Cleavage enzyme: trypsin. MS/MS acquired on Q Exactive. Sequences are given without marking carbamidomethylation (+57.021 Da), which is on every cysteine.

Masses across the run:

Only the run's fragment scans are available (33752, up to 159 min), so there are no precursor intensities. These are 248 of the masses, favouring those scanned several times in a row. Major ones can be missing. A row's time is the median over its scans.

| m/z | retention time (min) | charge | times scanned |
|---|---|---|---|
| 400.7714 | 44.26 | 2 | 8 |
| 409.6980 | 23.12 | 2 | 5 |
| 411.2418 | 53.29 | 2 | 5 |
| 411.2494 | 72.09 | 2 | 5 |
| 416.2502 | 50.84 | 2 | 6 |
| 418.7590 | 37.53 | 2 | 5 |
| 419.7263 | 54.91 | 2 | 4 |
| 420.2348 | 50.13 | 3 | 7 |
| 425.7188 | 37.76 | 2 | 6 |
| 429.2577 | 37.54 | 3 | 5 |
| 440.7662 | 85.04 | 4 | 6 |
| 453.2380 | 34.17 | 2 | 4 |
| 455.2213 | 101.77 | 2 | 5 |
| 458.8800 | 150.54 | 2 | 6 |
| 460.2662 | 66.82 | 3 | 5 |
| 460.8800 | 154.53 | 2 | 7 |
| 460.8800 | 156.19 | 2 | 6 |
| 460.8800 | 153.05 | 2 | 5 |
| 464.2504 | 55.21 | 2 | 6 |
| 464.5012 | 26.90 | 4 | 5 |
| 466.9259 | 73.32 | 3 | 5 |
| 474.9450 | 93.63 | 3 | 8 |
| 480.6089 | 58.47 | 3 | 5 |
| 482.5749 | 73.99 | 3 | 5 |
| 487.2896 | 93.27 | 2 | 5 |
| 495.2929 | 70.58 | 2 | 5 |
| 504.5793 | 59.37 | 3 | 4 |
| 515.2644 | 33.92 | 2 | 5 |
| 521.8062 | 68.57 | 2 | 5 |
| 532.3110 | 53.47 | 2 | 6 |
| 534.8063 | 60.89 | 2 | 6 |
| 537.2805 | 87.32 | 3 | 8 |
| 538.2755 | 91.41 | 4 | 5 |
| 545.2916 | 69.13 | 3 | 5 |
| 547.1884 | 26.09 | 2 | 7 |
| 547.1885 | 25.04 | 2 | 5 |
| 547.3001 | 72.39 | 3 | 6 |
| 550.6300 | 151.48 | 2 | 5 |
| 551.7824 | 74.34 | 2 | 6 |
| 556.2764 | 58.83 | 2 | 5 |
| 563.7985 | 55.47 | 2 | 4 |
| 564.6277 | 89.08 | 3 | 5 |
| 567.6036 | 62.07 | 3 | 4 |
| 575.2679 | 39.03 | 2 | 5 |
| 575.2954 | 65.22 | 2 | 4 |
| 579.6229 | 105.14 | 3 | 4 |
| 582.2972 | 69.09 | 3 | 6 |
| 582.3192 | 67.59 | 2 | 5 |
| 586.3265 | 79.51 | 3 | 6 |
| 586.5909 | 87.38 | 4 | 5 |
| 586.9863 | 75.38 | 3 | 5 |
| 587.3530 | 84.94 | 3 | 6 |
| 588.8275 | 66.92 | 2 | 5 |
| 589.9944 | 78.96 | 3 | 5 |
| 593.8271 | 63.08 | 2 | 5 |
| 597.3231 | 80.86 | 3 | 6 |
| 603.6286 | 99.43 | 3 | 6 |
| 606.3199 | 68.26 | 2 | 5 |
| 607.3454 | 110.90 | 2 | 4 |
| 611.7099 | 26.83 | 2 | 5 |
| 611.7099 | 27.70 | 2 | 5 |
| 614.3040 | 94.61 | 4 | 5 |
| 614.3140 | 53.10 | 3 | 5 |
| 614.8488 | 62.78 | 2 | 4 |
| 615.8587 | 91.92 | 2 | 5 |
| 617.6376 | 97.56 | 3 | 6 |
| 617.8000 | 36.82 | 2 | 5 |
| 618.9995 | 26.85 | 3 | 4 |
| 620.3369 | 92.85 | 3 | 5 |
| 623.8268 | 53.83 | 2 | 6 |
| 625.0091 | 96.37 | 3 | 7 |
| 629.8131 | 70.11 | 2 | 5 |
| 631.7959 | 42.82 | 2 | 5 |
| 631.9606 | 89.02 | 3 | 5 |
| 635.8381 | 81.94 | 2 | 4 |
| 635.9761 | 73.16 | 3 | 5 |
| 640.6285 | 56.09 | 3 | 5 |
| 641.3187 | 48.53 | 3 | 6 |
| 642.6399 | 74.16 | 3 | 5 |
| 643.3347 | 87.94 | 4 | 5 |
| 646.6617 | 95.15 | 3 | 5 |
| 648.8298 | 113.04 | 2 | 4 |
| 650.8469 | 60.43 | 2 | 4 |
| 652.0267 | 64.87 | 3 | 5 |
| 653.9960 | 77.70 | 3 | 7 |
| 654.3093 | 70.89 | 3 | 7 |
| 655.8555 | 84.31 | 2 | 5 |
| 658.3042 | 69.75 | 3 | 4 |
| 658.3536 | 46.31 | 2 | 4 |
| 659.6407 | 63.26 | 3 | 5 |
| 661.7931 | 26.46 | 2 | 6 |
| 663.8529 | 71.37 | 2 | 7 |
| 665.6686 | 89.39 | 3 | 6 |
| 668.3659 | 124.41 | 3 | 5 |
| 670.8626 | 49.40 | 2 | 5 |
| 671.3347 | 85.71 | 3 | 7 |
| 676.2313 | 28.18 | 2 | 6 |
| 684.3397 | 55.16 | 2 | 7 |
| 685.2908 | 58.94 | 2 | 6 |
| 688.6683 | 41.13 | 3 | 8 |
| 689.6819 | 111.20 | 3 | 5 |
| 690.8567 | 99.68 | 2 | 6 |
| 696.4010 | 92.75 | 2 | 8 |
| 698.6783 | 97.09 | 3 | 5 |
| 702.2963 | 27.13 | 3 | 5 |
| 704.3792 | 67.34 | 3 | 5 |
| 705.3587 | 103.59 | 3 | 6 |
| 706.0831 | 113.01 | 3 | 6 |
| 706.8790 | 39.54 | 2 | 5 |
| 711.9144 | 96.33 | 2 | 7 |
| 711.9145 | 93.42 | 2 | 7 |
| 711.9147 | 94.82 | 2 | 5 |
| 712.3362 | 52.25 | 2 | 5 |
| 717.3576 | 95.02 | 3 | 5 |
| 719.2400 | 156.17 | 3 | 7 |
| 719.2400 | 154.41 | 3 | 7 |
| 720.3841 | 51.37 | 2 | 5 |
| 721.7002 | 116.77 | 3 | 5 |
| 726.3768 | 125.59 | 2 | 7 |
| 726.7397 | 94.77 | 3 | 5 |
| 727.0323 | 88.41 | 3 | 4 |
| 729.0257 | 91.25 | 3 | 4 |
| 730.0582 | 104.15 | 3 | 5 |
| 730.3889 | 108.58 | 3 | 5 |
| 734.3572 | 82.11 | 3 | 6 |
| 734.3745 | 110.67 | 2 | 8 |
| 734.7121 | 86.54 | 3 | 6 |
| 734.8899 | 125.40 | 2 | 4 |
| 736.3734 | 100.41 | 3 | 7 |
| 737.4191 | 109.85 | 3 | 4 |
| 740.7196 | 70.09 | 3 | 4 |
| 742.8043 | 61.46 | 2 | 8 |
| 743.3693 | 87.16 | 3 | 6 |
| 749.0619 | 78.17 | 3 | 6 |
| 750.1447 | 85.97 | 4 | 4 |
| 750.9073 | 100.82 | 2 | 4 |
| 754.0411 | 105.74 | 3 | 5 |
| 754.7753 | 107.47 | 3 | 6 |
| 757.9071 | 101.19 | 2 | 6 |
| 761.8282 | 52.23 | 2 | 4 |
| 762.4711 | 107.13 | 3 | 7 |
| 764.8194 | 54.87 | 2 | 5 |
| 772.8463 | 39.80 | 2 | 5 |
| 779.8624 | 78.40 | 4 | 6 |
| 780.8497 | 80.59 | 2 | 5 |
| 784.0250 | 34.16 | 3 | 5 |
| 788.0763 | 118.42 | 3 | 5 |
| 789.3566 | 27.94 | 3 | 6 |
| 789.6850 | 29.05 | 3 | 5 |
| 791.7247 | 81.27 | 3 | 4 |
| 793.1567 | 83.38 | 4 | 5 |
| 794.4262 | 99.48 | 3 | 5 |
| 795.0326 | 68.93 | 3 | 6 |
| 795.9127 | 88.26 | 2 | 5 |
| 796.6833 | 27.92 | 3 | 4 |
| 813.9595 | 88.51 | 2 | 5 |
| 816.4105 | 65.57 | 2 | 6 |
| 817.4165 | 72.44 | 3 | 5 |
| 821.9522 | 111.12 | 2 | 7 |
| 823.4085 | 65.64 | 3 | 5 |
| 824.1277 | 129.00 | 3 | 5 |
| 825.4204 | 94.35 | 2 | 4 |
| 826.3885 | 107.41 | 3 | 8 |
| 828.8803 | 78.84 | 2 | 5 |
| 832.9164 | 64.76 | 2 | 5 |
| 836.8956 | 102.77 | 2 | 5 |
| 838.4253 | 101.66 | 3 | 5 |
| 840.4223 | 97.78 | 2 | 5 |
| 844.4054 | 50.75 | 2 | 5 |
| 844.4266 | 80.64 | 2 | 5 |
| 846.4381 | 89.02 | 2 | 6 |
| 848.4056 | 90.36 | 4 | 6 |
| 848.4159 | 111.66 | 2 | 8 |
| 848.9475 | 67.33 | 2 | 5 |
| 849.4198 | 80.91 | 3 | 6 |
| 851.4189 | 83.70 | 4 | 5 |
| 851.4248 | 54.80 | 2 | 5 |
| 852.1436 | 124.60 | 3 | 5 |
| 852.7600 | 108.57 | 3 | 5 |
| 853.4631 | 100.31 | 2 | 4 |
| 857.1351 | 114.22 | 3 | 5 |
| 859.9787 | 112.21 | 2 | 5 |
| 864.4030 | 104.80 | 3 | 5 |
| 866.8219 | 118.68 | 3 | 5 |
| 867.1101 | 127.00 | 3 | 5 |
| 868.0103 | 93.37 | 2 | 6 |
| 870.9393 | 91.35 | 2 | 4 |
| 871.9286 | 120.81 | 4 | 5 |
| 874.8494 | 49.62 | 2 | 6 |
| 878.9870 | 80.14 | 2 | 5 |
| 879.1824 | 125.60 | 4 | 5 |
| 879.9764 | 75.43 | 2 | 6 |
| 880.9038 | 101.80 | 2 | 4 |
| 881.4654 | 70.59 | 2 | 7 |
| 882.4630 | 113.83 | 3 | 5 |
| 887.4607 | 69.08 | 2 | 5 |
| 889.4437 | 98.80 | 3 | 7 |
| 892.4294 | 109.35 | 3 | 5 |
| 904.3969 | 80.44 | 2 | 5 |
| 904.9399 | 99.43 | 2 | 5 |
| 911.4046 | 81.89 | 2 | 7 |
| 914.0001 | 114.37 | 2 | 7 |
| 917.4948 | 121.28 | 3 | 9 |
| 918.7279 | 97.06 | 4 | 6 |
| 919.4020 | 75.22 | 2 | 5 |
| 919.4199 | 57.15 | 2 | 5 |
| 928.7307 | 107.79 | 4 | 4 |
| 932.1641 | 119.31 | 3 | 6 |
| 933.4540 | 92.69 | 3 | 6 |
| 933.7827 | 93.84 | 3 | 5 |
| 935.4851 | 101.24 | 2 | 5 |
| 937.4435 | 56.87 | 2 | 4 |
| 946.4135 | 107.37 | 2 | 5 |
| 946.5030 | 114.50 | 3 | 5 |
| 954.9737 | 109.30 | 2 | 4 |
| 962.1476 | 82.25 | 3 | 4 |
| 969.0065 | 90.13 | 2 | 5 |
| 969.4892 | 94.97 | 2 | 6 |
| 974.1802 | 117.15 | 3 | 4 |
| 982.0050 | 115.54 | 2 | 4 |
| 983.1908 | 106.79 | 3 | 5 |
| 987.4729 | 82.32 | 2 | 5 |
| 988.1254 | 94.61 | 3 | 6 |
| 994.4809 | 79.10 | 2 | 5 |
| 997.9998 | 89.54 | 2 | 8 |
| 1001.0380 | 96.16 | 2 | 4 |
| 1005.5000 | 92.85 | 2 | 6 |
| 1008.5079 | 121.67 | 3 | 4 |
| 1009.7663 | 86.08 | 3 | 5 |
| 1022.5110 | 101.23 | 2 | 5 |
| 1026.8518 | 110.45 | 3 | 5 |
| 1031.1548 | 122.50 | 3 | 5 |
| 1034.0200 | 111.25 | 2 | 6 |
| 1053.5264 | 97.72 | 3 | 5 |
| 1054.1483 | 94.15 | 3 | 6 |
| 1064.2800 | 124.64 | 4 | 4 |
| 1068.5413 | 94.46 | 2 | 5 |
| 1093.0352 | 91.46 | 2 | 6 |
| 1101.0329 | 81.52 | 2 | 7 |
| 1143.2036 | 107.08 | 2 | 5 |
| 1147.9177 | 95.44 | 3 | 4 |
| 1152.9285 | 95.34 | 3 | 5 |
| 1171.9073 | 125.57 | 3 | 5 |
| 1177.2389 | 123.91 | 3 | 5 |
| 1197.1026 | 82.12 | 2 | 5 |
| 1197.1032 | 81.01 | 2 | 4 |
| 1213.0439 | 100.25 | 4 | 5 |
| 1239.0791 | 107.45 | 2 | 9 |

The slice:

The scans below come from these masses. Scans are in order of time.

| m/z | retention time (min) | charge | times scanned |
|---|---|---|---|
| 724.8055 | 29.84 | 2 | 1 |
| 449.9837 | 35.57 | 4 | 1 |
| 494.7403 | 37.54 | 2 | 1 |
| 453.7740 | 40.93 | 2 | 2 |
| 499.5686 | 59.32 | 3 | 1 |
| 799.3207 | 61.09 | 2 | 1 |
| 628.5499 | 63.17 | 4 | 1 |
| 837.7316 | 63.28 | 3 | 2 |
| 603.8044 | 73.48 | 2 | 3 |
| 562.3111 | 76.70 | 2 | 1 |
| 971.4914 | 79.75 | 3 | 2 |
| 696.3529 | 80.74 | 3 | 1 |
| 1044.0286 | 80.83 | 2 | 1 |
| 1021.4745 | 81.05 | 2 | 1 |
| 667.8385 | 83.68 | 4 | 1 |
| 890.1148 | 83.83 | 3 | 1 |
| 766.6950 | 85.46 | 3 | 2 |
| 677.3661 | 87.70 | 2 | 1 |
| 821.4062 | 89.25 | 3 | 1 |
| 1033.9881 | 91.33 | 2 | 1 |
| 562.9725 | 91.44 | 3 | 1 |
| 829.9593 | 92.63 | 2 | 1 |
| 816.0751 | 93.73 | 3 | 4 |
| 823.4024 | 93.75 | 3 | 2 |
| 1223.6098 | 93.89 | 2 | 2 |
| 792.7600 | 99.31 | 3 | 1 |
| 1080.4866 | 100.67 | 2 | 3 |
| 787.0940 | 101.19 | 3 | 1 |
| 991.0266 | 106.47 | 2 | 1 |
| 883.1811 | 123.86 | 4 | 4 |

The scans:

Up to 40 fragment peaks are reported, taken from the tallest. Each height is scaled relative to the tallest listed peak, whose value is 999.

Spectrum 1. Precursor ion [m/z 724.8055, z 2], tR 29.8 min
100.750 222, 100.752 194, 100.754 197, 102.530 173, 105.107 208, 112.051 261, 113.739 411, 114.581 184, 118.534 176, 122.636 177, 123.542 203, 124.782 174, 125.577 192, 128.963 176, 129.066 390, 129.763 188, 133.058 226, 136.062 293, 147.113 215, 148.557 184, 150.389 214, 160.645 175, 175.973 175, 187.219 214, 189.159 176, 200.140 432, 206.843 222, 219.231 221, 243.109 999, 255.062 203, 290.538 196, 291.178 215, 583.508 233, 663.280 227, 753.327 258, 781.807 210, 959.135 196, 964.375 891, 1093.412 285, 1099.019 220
Proposed peptide: GANIEGEDEEEEK
Conf.: 0.85
Other possibilities: another sequence or form (0.15)
Ions assigned: b3 (243.109), y8 (964.375), b2 (129.066), y9 (1093.412), y5 (663.280), y1 (147.113)

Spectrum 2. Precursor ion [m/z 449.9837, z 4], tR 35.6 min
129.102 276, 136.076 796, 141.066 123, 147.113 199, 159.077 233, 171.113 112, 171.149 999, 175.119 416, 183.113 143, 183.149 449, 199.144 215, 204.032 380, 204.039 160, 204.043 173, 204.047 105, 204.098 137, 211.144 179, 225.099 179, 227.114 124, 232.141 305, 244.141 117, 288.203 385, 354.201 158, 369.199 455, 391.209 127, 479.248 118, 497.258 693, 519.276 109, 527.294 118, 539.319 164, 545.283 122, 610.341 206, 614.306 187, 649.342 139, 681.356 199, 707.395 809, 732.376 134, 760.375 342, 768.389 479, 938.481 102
Proposed peptide: LPM[+15.9949]DQFAATVPQLHGR
Conf.: 0.85
Other possibilities: another sequence or form (0.15)
Ions assigned: y6 (707.395), y3 (369.199), a2 (183.149), y1 (175.119), y2 (232.141), y5 (610.341), b2 (211.144), y6^2 (354.201)

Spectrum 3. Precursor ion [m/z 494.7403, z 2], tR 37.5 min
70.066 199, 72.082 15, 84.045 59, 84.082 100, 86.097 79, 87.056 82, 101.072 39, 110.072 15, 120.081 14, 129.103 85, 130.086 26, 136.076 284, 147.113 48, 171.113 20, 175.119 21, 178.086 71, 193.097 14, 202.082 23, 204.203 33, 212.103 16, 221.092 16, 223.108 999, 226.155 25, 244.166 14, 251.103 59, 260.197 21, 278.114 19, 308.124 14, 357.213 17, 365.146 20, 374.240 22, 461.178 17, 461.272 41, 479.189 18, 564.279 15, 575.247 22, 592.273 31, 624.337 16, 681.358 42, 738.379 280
Proposed peptide: SYGGYSNIK
Conf.: 0.99
Ions assigned: a2 (223.108), immonium Y (136.076), y7 (738.379), immonium K-NH3 (84.082), y1-H2O (129.103), immonium N (87.056), immonium L/I (86.097), b2 (251.103), y1 (147.113), y6 (681.358), y4 (461.272), y1-NH3 (130.086), internal SN (202.082), y3 (374.240), y2 (260.197), b4 (365.146), internal YGG (278.114), y3-NH3 (357.213), internal YG (221.092), y5 (624.337), b3 (308.124), internal YG-CO (193.097)

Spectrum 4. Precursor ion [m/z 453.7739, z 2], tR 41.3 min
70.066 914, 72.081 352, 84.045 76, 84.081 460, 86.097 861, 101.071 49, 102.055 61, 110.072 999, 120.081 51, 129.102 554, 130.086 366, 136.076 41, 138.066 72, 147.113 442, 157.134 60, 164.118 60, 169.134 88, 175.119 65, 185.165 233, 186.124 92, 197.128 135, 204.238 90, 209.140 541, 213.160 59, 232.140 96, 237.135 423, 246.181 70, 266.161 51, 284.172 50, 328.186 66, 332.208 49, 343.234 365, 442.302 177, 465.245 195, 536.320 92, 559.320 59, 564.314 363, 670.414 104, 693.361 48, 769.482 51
Proposed peptide: HVLDVPVK
Conf.: 0.99
Ions assigned: immonium H (110.072), immonium P (70.066), immonium L/I (86.097), y1-H2O (129.102), a2 (209.140), immonium K-NH3 (84.081), y1 (147.113), b2 (237.135), y1-NH3 (130.086), y3 (343.234), b5 (564.314), immonium V (72.081), internal VL-CO (185.165), b4 (465.245), y4 (442.302), internal VP (197.128), y6 (670.414), a5 (536.320), internal VP-CO (169.134), y2 (246.181), internal VLD (328.186), internal VL (213.160), y7 (769.482), b3-H2O (332.208)

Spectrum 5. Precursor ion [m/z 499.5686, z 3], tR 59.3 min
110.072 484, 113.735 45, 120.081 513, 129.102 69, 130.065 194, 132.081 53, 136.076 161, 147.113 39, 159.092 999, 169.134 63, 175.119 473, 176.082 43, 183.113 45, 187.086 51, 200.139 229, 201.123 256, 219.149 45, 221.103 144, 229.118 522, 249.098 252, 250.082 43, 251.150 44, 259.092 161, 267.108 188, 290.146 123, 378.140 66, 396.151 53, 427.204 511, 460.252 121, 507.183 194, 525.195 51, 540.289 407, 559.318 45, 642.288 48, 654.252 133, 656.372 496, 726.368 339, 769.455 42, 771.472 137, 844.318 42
Proposed peptide: EHEEFVWLHDR
Conf.: 0.99
Ions assigned: immonium W (159.092), immonium F (120.081), y3 (427.204), immonium H (110.072), y1 (175.119), y4 (540.289), y5 (726.368), b2-H2O (249.098), b4-H2O (507.183), b2 (267.108), internal EE (259.092), b5-H2O (654.252), y2 (290.146), b3-H2O (378.140), b3 (396.151), b4 (525.195), internal LH (251.150)

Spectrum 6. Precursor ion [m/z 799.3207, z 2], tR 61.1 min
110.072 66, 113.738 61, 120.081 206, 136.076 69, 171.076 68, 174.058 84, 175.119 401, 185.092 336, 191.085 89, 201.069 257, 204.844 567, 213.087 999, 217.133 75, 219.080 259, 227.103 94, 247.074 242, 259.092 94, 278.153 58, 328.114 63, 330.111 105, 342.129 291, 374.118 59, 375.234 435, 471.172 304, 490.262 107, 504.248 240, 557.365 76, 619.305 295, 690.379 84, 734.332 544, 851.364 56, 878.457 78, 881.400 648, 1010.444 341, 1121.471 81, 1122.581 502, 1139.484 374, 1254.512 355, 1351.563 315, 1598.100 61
Proposed peptide: MDPDEEFDEDSLR
Conf.: 0.99
Ions assigned: internal DP (213.087), y7 (881.400), y6 (734.332), y3 (375.234), y1 (175.119), y9 (1139.484), y10 (1254.512), y8 (1010.444), internal DP-CO (185.092), y11 (1351.563), internal PDEE (471.172), y5 (619.305), internal PDE (342.129), a2 (219.080), b2 (247.074), immonium F (120.081), y4 (490.262), internal EE (259.092), y9-H2O (1121.471), internal DPD (328.114), internal DEE (374.118)

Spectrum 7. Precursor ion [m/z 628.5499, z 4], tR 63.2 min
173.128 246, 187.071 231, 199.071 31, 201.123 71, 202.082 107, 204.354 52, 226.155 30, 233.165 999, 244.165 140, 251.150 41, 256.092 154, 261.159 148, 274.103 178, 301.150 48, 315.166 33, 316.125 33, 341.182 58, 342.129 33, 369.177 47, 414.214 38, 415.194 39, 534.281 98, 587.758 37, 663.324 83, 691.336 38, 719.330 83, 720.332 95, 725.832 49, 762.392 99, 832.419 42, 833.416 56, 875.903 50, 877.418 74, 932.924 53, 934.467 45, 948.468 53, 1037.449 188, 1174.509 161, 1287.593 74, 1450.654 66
Proposed peptide: FIGESLNSNVYLHCDVEACRK
Conf.: 0.99
Ions assigned: a2 (233.165), internal SL-CO (173.128), internal GE (187.071), y8 (1037.449), internal GES (274.103), y9 (1174.509), internal GES-H2O (256.092), b2 (261.159), internal NS (202.082), y6 (762.392), y4 (534.281), y5 (663.324), y7 (877.418), y10 (1287.593), internal SL (201.123), y11 (1450.654), y15^2 (932.924), y14^2 (875.903), y11^2 (725.832), internal SNV (301.150), internal LH (251.150), internal NSNV (415.194), internal YLH (414.214), y9^2 (587.758), internal SLN (315.166), internal NSN (316.125)

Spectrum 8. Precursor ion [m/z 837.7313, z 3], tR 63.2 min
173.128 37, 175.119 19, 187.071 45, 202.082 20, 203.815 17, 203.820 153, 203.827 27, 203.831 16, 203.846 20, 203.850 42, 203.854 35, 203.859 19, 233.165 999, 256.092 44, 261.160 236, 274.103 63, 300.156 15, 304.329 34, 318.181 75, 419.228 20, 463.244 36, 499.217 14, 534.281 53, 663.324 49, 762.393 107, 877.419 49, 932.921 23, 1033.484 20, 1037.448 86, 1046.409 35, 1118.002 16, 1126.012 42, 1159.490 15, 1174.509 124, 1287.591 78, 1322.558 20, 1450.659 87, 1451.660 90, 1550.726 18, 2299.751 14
The same neutral mass as scan 7, in a different charge state and at about the same time. The peaks in common include scan 7's y5, y6, y7, y8, y9, y10, y11 and y15^2.
Proposed peptide: FIGESLNSNVYLHCDVEACRK
Conf.: 0.99
Ions assigned: a2 (233.165), b2 (261.160), y9 (1174.509), y6 (762.393), y11 isotope (1451.660), y11 (1450.659), y8 (1037.448), y10 (1287.591), b3 (318.181), internal GES (274.103), y4 (534.281), y7 (877.419), y5 (663.324), internal GE (187.071), internal GES-H2O (256.092), y19^2 (1126.012), y3 (463.244), y15^2 (932.921), internal NS (202.082), internal IGE (300.156)

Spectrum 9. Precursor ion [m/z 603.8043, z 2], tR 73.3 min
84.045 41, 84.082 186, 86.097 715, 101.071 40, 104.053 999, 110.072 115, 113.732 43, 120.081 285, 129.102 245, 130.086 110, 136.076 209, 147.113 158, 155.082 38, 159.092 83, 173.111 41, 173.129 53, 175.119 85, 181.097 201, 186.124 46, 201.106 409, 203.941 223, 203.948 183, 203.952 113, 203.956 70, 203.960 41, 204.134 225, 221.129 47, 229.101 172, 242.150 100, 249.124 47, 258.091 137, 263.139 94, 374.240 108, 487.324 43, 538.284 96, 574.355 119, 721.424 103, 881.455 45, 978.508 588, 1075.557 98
Proposed peptide: MPPCFSLGLGK
Conf.: 0.99
Ions assigned: immonium M (104.053), immonium L/I (86.097), y9 (978.508), a2 (201.106), immonium F (120.081), y1-H2O (129.102), y2 (204.134), immonium K-NH3 (84.082), b2 (229.101), y1 (147.113), internal PC (258.091), y6 (574.355), y1-NH3 (130.086), y4 (374.240), y7 (721.424), y10 (1075.557), y10^2 (538.284), y2-H2O (186.124), y8 (881.455), y5 (487.324)

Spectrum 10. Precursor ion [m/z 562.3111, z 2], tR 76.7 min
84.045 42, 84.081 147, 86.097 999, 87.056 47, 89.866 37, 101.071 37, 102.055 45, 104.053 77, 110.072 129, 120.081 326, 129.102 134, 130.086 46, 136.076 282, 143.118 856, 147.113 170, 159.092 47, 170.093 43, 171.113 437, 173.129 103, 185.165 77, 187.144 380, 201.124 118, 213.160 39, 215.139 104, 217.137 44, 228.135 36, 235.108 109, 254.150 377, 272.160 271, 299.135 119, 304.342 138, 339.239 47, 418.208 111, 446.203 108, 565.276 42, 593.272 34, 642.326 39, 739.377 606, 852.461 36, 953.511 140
Proposed peptide: AVTLPSNFFK
Conf.: 0.99
Ions assigned: immonium L/I (86.097), a2 (143.118), y6 (739.377), b2 (171.113), internal TL-CO (187.144), b3-H2O (254.150), immonium F (120.081), b3 (272.160), y1 (147.113), immonium K-NH3 (84.081), y8 (953.511), y1-H2O (129.102), internal PSN (299.135), internal VT (201.124), internal PSNF (446.203), internal TL (215.139), internal VT-CO (173.129), immonium N (87.056), y1-NH3 (130.086), y5 (642.326), y7 (852.461), internal PSNFF (593.272)

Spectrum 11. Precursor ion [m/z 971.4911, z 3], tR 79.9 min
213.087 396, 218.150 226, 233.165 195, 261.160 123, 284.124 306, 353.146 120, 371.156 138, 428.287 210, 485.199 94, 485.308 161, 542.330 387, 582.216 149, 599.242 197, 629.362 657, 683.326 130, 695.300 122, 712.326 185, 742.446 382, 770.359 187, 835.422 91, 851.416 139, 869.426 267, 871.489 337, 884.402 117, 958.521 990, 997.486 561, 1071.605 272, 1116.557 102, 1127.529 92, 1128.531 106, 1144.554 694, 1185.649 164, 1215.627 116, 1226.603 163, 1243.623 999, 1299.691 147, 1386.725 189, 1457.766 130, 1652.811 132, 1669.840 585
Proposed peptide: FLNNGHSVQFVPDASNNLSELSGGPLAK
Conf.: 0.99
Ions assigned: b11 (1243.623), y10 (958.521), b10 (1144.554), y7 (629.362), y17 (1669.840), b9 (997.486), internal PD (213.087), y6 (542.330), y8 (742.446), y9 (871.489), internal PDA (284.124), y11 (1071.605), b8 (869.426), y2 (218.150), y4 (428.287), internal PDASNN (599.242), a2 (233.165), y14 (1386.725), b7 (770.359), y12 (1185.649), b11-NH3 (1226.603), y5 (485.308), y13 (1299.691), b8-H2O (851.416), internal PDAS (371.156), y17-NH3 (1652.811), b6 (683.326), y15 (1457.766), b2 (261.160), a11 (1215.627), b10-NH3 isotope (1128.531), a10 (1116.557), internal PDASN (485.199), b10-NH3 (1127.529), y17^2 (835.422)

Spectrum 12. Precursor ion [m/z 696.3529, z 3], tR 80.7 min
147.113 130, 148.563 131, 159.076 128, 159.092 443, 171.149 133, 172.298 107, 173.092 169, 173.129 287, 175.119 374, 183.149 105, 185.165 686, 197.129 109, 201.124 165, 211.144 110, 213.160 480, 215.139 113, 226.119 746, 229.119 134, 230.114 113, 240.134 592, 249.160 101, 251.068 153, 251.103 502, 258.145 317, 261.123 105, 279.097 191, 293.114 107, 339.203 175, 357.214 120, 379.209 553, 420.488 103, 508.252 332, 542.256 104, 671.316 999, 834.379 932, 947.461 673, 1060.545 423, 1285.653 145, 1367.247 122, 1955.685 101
Proposed peptide: ASVVEQTSPQILYYEGFR
Conf.: 0.99
Ions assigned: y5 (671.316), y6 (834.379), internal PQ (226.119), y7 (947.461), b3-H2O (240.134), y3 (379.209), y8 (1060.545), y1 (175.119), y4 (508.252), b3 (258.145), b4-H2O (339.203), internal VE-CO (201.124), y10 (1285.653), internal VE (229.119), b2 (159.076), b4 (357.214), internal QT (230.114), internal YE (293.114)

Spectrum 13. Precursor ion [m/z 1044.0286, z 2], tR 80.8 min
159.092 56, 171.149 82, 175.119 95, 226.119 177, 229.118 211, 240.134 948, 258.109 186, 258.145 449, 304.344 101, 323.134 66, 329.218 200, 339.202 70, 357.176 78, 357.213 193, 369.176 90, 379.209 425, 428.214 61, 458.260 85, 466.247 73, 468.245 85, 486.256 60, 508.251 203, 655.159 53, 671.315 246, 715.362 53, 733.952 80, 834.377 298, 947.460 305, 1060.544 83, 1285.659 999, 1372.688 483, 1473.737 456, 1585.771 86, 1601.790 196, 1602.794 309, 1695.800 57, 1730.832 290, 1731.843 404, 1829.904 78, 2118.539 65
The same neutral mass as scan 12, in a different charge state and at about the same time. Shared peaks include that scan's y1, y3, y4, y5, y6, y7, y8 and y10.
Proposed peptide: ASVVEQTSPQILYYEGFR
Conf.: 0.99
Ions assigned: y10 (1285.659), b3-H2O (240.134), y11 (1372.688), y12 (1473.737), b3 (258.145), y3 (379.209), y14 isotope (1731.843), y13 isotope (1602.794), y7 (947.460), y6 (834.377), y14 (1730.832), y5 (671.315), internal VE (229.118), y4 (508.251), a4 (329.218), y13 (1601.790), b4 (357.213), internal EQ (258.109), internal PQ (226.119), y1 (175.119), b5-H2O (468.245), a5 (458.260), y8 (1060.544), y15 (1829.904), internal VEQ (357.176), b4-H2O (339.202), b5 (486.256), b7 (715.362)

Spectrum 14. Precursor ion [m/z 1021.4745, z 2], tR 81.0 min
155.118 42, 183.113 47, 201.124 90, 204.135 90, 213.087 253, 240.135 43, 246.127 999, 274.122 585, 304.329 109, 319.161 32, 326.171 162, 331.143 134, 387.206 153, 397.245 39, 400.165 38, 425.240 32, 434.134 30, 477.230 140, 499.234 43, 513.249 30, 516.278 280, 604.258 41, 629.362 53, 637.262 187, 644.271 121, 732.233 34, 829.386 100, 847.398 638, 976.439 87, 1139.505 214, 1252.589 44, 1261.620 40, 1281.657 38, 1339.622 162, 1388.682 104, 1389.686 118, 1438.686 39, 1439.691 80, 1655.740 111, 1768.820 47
Proposed peptide: CIIGCVSIYEPLCGTDGK
Conf.: 0.99
Ions assigned: a2 (246.127), y8 (847.398), b2 (274.122), y10 (1139.505), y6 (637.262), y12 (1339.622), b3 (387.206), y5 (477.230), internal IGC (331.143), internal PLCGTD (644.271), y15 (1655.740), y8-H2O (829.386), internal SI (201.124), y2 (204.135), y9 (976.439), y16 (1768.820), internal SI-H2O (183.113), y11 (1252.589), b5 (604.258), y13 (1438.686), y3 (319.161), internal CGTD (434.134)

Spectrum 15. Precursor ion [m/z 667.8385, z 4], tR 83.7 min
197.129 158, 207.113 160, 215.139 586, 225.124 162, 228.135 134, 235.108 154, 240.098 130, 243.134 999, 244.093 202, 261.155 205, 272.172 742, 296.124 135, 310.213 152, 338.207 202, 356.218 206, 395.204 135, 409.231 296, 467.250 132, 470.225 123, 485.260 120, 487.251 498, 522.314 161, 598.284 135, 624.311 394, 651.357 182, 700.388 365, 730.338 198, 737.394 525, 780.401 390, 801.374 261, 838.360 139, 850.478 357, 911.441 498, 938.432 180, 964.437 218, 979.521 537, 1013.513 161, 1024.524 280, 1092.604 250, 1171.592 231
Proposed peptide: KIEISEPSELNEQFLMEELHPR
Conf.: 0.90
Ions assigned: y2 (272.172), y7 (911.441), y6 (780.401), b6 (700.388), y3 (409.231), y8 (1024.524), y9 (1171.592), internal IEI (356.218), internal IEI-H2O (338.207), y5 (651.357), y4 (522.314), b9 (1013.513)

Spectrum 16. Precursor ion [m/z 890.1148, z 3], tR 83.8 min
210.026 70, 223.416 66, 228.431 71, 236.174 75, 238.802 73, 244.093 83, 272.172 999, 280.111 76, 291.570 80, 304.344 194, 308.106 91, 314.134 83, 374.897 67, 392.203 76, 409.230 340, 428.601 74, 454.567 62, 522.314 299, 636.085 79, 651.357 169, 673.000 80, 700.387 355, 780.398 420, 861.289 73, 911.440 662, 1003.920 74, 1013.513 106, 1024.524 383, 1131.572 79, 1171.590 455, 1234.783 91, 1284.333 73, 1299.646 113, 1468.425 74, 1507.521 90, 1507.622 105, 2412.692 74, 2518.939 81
The same neutral mass as scan 15, at another charge and at about the same time. Shared peaks include that scan's y2, y3, y4, y5, y6, y7, y8 and y9.
Proposed peptide: KIEISEPSELNEQFLMEELHPR
Conf.: 0.99
Ions assigned: y2 (272.172), y7 (911.440), y9 (1171.590), y6 (780.398), y8 (1024.524), b6 (700.387), y3 (409.230), y4 (522.314), y5 (651.357), y10 (1299.646), b9 (1013.513), internal NE (244.093), internal SEP (314.134), y3-NH3 (392.203)

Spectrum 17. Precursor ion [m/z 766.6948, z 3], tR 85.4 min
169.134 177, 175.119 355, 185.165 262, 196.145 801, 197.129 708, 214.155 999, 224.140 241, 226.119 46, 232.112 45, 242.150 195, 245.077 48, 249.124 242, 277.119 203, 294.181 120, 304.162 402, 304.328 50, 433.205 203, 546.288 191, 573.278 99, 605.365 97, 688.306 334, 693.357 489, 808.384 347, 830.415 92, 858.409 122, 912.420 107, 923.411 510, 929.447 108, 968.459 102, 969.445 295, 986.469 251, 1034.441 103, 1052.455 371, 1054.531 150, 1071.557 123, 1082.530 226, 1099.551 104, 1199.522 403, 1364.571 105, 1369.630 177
Proposed peptide: QLPFRGDDGIFEDDFIEER
Conf.: 0.99
Ions assigned: a2 (214.155), y7 (923.411), y5 (693.357), y9 (1199.522), y2 (304.162), y8 (1052.455), y1 (175.119), y6 (808.384), internal PFRGDD (688.306), b9-NH3 (969.445), b9 (986.469), internal FE-CO (249.124), b2-H2O (224.140), b10-NH3 (1082.530), internal FE (277.119), y3 (433.205), b2 (242.150), y4 (546.288), y11 (1369.630), a10 (1071.557), b8 (929.447), b8-NH3 (912.420), b10 (1099.551), y8-H2O (1034.441), b9-H2O (968.459), internal PFRGD (573.278), internal ED (245.077)

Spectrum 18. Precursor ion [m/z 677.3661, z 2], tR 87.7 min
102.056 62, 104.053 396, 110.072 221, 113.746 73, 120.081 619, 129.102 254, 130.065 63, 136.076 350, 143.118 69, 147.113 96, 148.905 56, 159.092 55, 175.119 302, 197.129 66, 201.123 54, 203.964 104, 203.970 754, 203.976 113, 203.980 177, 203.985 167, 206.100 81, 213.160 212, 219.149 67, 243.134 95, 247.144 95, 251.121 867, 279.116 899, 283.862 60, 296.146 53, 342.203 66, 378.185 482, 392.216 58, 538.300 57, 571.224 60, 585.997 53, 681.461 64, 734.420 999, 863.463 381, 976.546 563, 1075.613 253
Proposed peptide: MFVLEPVSYIR
Conf.: 0.99
Ions assigned: y6 (734.420), b2 (279.116), a2 (251.121), immonium F (120.081), y8 (976.546), b3 (378.185), immonium M (104.053), y7 (863.463), immonium Y (136.076), y1 (175.119), y9 (1075.613), internal VL (213.160), internal LE (243.134), internal FV (247.144), internal FV-CO (219.149), internal VLE (342.203), internal PV (197.129), immonium E (102.056), y4 (538.300)

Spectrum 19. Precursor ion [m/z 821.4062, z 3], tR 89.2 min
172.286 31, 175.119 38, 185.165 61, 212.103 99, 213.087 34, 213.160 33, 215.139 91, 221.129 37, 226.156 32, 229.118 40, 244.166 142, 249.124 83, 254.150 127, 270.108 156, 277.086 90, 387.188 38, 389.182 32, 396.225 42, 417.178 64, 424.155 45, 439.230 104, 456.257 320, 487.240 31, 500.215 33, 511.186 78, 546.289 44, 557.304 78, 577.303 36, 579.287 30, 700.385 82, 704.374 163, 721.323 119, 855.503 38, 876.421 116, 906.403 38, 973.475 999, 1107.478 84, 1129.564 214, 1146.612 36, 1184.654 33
Proposed peptide: M[+15.9949]EFSPIGQGSGLLGVPGDFTPPSR
Conf.: 0.99
Ions assigned: y9 (973.475), y4 (456.257), y11 (1129.564), y6 (704.374), internal PGD (270.108), internal GVP (254.150), b6 (721.323), y8 (876.421), y4-NH3 (439.230), b2 (277.086), b11 (1107.478), internal FT (249.124), y5 (557.304), b4 (511.186), internal PGDF (417.178), b3 (424.155), internal PIGQ (396.225), y1 (175.119), b8 (906.403), internal FT-CO (221.129), b2-CH4SO (213.087), y9^2 (487.240)

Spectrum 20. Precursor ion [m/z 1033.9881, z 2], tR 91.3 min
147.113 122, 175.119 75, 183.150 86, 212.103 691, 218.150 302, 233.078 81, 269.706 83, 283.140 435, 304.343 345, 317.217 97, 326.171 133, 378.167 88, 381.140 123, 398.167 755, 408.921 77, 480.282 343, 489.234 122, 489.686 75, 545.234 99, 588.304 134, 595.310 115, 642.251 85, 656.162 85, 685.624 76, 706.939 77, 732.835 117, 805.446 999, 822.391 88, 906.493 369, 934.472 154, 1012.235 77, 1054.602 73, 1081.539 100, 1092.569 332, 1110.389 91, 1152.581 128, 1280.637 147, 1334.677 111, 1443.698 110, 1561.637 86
Proposed peptide: GMPNADFNQWTPLDYVAK
Conf.: 0.99
Ions assigned: y7 (805.446), internal PNAD (398.167), internal PNA (283.140), y8 (906.493), y4 (480.282), y9 (1092.569), y2 (218.150), internal PLDYV (588.304), internal PLD (326.171), y1 (147.113), internal PLDY (489.234), y5 (595.310), y11 (1334.677), internal PNADF (545.234), y3 (317.217), internal DYV (378.167)

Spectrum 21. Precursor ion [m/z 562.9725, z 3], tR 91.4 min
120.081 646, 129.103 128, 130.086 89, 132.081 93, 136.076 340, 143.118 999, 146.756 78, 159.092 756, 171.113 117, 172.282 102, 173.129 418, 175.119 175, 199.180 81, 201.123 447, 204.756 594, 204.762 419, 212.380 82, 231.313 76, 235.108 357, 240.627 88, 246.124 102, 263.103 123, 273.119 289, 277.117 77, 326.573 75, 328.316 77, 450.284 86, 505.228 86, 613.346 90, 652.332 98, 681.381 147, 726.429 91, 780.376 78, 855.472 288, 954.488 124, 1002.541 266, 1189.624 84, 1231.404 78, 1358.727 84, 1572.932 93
Proposed peptide: LSQGLWFELYRFK
Conf.: 0.99
Ions assigned: internal GL-CO (143.118), immonium W (159.092), immonium F (120.081), b2 (201.123), a2 (173.129), immonium Y (136.076), internal SQG (273.119), y6 (855.472), y7 (1002.541), y1-H2O (129.103), internal GL (171.113), y5 (726.429), y4 (613.346), y1-NH3 (130.086), y3 (450.284), y10 (1358.727), internal FE (277.117)

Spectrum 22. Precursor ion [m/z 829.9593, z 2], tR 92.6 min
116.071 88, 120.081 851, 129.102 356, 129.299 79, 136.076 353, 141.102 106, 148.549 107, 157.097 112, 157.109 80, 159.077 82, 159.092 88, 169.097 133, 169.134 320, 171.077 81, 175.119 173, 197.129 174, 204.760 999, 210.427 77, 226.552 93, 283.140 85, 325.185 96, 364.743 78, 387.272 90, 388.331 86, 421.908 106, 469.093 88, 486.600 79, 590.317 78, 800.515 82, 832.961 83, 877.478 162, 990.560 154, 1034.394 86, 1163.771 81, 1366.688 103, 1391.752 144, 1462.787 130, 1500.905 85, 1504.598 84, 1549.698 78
Proposed peptide: VPANSSLLFEVDVLR
Conf.: 0.90
Ions assigned: immonium F (120.081), a2 (169.134), b2 (197.129), y1 (175.119), y7 (877.478), y8 (990.560), y12 (1391.752), y13 (1462.787), y3 (387.272), internal PAN (283.140), y1-H2O (157.109)

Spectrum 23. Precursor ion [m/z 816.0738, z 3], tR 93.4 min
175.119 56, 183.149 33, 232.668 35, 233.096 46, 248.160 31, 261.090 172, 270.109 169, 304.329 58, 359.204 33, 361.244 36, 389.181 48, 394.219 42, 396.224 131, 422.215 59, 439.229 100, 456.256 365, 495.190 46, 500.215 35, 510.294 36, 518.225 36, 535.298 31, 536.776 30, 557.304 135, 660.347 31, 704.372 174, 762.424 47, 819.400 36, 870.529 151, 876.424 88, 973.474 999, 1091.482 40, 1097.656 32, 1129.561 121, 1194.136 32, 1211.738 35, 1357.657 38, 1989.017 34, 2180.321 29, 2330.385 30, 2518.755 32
Relative to scan 19, the neutral mass is about 16.00 Da lighter. Shared peaks include that scan's y1, y4, y5, y6, y8, y9 and y11. Moved by the same mass: scan 19's b2 to 261.090, b4 to 495.190, b11 to 1091.482.
Proposed peptide: MEFSPIGQGSGLLGVPGDFTPPSR
Conf.: 0.99
Ions assigned: y9 (973.474), y4 (456.256), y6 (704.372), b2 (261.090), internal PGD (270.109), y5 (557.304), internal PIGQ (396.224), y11 (1129.561), y4-NH3 (439.229), y8 (876.424), y1 (175.119), a2 (233.096), b4 (495.190), b11 (1091.482), b14-NH3 (1357.657), internal PGDFT (518.225), y7 (819.400), y3 (359.204), y10^2 (536.776)

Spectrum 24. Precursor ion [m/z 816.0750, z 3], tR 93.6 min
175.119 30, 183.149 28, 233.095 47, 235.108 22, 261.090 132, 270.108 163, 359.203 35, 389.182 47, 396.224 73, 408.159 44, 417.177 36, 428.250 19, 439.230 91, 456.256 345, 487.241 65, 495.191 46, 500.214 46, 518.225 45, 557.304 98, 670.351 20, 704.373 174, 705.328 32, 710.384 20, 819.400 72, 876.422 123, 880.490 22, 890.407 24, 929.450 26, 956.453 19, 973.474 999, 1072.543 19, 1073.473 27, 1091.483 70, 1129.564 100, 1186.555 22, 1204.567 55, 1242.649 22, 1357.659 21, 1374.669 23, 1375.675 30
Same precursor as scan 23 and at about the same time. Recurring here: that scan's y3, y4, y5, y6, y7, y8, y9 and y11.
Proposed peptide: MEFSPIGQGSGLLGVPGDFTPPSR
Conf.: 0.99
Ions assigned: y9 (973.474), y4 (456.256), y6 (704.373), internal PGD (270.108), b2 (261.090), y8 (876.422), y11 (1129.564), y5 (557.304), y4-NH3 (439.230), internal PIGQ (396.224), y7 (819.400), b11 (1091.483), y9^2 (487.241), b12 (1204.567), a2 (233.095), b4 (495.191), internal PGDFT (518.225), b3 (408.159), internal PGDF (417.177), y3 (359.203), b6 (705.328), b14 isotope (1375.675), y1 (175.119), b11-H2O (1073.473), b8 (890.407), b14 (1374.669), y12 (1242.649), b12-H2O (1186.555), internal FS (235.108), y10 (1072.543), y9-NH3 (956.453)

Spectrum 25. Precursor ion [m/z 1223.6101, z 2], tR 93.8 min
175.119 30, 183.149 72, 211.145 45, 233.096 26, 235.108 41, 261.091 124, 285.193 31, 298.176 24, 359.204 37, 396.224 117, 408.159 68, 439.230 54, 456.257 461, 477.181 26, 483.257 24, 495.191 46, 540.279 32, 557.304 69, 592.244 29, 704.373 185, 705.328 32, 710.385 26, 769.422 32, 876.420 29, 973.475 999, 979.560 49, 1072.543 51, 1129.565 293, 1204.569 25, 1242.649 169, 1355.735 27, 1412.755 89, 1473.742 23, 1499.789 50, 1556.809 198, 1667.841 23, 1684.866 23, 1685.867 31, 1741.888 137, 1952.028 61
Same neutral mass as scan 24, in a different charge state and at about the same time. Recurring here: that scan's y4, y5, y6, y8, y9, y10, y11 and y12.
Proposed peptide: MEFSPIGQGSGLLGVPGDFTPPSR
Conf.: 0.99
Ions assigned: y9 (973.475), y4 (456.257), y11 (1129.565), y16 (1556.809), y6 (704.373), y12 (1242.649), y18 (1741.888), b2 (261.091), internal PIGQ (396.224), y14 (1412.755), internal PI-CO (183.149), y5 (557.304), b3 (408.159), y20 (1952.028), y4-NH3 (439.230), y10 (1072.543), y15 (1499.789), b4 (495.191), internal PI (211.145), internal FS (235.108), y3 (359.204), y5-NH3 (540.279), b6 (705.328), y17 isotope (1685.867), y1 (175.119), y8 (876.420), b5 (592.244), y13 (1355.735), b4-H2O (477.181), a2 (233.096), b12 (1204.569), internal SPI (298.176), b15 (1473.742), y17 (1684.866), y17-NH3 (1667.841)

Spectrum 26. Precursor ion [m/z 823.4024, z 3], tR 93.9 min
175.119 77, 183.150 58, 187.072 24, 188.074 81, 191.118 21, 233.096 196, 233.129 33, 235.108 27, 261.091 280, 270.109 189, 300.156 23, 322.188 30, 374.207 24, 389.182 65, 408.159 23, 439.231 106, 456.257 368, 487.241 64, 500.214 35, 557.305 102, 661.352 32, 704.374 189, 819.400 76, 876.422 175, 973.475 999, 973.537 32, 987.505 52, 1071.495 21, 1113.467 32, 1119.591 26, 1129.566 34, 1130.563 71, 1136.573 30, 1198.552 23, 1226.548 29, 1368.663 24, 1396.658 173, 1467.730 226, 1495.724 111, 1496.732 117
Proposed peptide: unassigned

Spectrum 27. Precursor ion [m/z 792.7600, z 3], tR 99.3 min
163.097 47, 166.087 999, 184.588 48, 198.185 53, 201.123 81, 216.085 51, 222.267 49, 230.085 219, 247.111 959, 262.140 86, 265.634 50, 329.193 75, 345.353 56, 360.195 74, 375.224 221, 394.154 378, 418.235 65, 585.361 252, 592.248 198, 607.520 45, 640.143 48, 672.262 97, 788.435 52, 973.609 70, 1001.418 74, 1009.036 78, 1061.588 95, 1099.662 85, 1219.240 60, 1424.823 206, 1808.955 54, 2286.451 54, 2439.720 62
Proposed peptide: VM[+15.9949]IPQDNHPEVNFIGLLIGPR with an M+1 precursor
Conf.: 0.85
Other possibilities: another sequence or form (0.15)
Ions assigned: b2 (247.111), y13 (1424.823), internal PQDNH (592.248), y10 (1099.662), y3 (329.193), b3 (360.195)

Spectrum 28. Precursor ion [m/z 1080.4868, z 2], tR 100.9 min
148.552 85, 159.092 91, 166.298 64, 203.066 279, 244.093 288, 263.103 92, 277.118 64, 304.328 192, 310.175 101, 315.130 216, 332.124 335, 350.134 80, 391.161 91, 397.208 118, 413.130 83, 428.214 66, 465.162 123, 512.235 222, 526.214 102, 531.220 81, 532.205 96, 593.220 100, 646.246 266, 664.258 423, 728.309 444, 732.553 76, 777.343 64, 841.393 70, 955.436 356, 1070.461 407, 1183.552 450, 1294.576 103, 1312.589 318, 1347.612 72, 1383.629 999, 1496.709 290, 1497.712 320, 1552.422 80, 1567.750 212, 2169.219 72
Proposed peptide: DSFDQAIAELDNLSEDSYK
Conf.: 0.99
Ions assigned: y12 (1383.629), y10 (1183.552), y6 (728.309), b6 (664.258), y9 (1070.461), y8 (955.436), b3-H2O (332.124), y13 isotope (1497.712), y11 (1312.589), y13 (1496.709), internal DQ (244.093), b2 (203.066), b6-H2O (646.246), y4 (512.235), internal DQA (315.130), y14 (1567.750), b4 (465.162), y3 (397.208), y11-H2O (1294.576), y2 (310.175), b5 (593.220), internal FD (263.103), internal FDQ (391.161), b3 (350.134), y7 (841.393), internal DQAI (428.214), b7 (777.343)

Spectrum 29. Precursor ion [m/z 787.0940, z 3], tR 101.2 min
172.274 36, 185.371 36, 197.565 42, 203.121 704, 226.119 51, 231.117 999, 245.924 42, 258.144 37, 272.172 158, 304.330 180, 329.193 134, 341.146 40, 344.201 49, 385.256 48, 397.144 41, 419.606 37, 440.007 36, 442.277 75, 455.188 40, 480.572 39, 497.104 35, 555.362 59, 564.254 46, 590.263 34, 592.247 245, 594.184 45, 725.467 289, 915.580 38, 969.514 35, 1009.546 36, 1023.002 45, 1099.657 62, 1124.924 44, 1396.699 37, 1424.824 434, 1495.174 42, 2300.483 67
Proposed peptide: VMIPQDNHPEVNFIGLLIGPR
Conf.: 0.90
Ions assigned: b2 (231.117), a2 (203.121), y13 (1424.824), y7 (725.467), internal PQDNH (592.247), y2 (272.172), y3 (329.193), y4 (442.277), y10 (1099.657), y5 (555.362), internal PQ (226.119), b3 (344.201), internal PQDN (455.188), internal PQD (341.146)

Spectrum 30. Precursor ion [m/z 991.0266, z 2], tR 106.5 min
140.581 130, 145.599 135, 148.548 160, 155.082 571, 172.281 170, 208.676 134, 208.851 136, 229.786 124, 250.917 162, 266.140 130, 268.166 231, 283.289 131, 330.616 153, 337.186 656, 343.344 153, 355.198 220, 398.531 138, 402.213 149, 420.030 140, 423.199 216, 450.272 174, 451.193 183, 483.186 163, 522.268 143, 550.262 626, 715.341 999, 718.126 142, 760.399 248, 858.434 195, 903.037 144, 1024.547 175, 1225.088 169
Proposed peptide: PGISIFQDVPLVPTDHVF
Conf.: 0.90
Ions assigned: y6 (715.341), b4-H2O (337.186), internal PTDHV (550.262), b2 (155.082), b3 (268.166), b4 (355.198), b8 (858.434), internal PTDH (451.193), y9 (1024.547), b5-H2O (450.272), y3 (402.213)

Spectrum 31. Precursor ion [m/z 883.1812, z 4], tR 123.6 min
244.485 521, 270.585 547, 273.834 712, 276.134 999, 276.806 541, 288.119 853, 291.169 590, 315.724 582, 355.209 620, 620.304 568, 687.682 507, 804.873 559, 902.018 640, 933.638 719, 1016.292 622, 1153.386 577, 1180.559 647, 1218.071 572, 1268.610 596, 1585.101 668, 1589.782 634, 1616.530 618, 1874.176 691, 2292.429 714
Proposed peptide: unknown

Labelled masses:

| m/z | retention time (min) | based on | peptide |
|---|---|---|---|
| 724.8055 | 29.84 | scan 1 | GANIEGEDEEEEK |
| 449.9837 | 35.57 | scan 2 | LPM[+15.9949]DQFAATVPQLHGR |
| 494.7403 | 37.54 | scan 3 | SYGGYSNIK |
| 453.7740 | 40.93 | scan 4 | HVLDVPVK |
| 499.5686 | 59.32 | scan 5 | EHEEFVWLHDR |
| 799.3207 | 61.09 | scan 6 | MDPDEEFDEDSLR |
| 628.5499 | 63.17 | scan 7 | FIGESLNSNVYLHCDVEACRK |
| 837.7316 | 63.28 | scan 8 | FIGESLNSNVYLHCDVEACRK |
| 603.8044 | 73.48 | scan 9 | MPPCFSLGLGK |
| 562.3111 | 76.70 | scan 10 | AVTLPSNFFK |
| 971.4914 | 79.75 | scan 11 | FLNNGHSVQFVPDASNNLSELSGGPLAK |
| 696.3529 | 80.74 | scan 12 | ASVVEQTSPQILYYEGFR |
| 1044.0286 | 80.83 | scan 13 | ASVVEQTSPQILYYEGFR |
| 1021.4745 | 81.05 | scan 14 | CIIGCVSIYEPLCGTDGK |
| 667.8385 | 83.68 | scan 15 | KIEISEPSELNEQFLMEELHPR |
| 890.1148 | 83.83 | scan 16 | KIEISEPSELNEQFLMEELHPR |
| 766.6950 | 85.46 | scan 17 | QLPFRGDDGIFEDDFIEER |
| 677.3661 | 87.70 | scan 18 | MFVLEPVSYIR |
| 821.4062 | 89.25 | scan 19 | M[+15.9949]EFSPIGQGSGLLGVPGDFTPPSR |
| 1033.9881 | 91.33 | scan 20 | GMPNADFNQWTPLDYVAK |
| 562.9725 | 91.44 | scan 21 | LSQGLWFELYRFK |
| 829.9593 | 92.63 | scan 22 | VPANSSLLFEVDVLR |
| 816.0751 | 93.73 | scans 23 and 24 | MEFSPIGQGSGLLGVPGDFTPPSR |
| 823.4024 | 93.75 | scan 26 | unassigned |
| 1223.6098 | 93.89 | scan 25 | MEFSPIGQGSGLLGVPGDFTPPSR |
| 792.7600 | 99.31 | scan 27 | VM[+15.9949]IPQDNHPEVNFIGLLIGPR with an M+1 precursor |
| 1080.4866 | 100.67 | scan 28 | DSFDQAIAELDNLSEDSYK |
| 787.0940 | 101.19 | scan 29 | VMIPQDNHPEVNFIGLLIGPR |
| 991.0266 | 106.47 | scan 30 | PGISIFQDVPLVPTDHVF |
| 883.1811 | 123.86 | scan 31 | unassigned |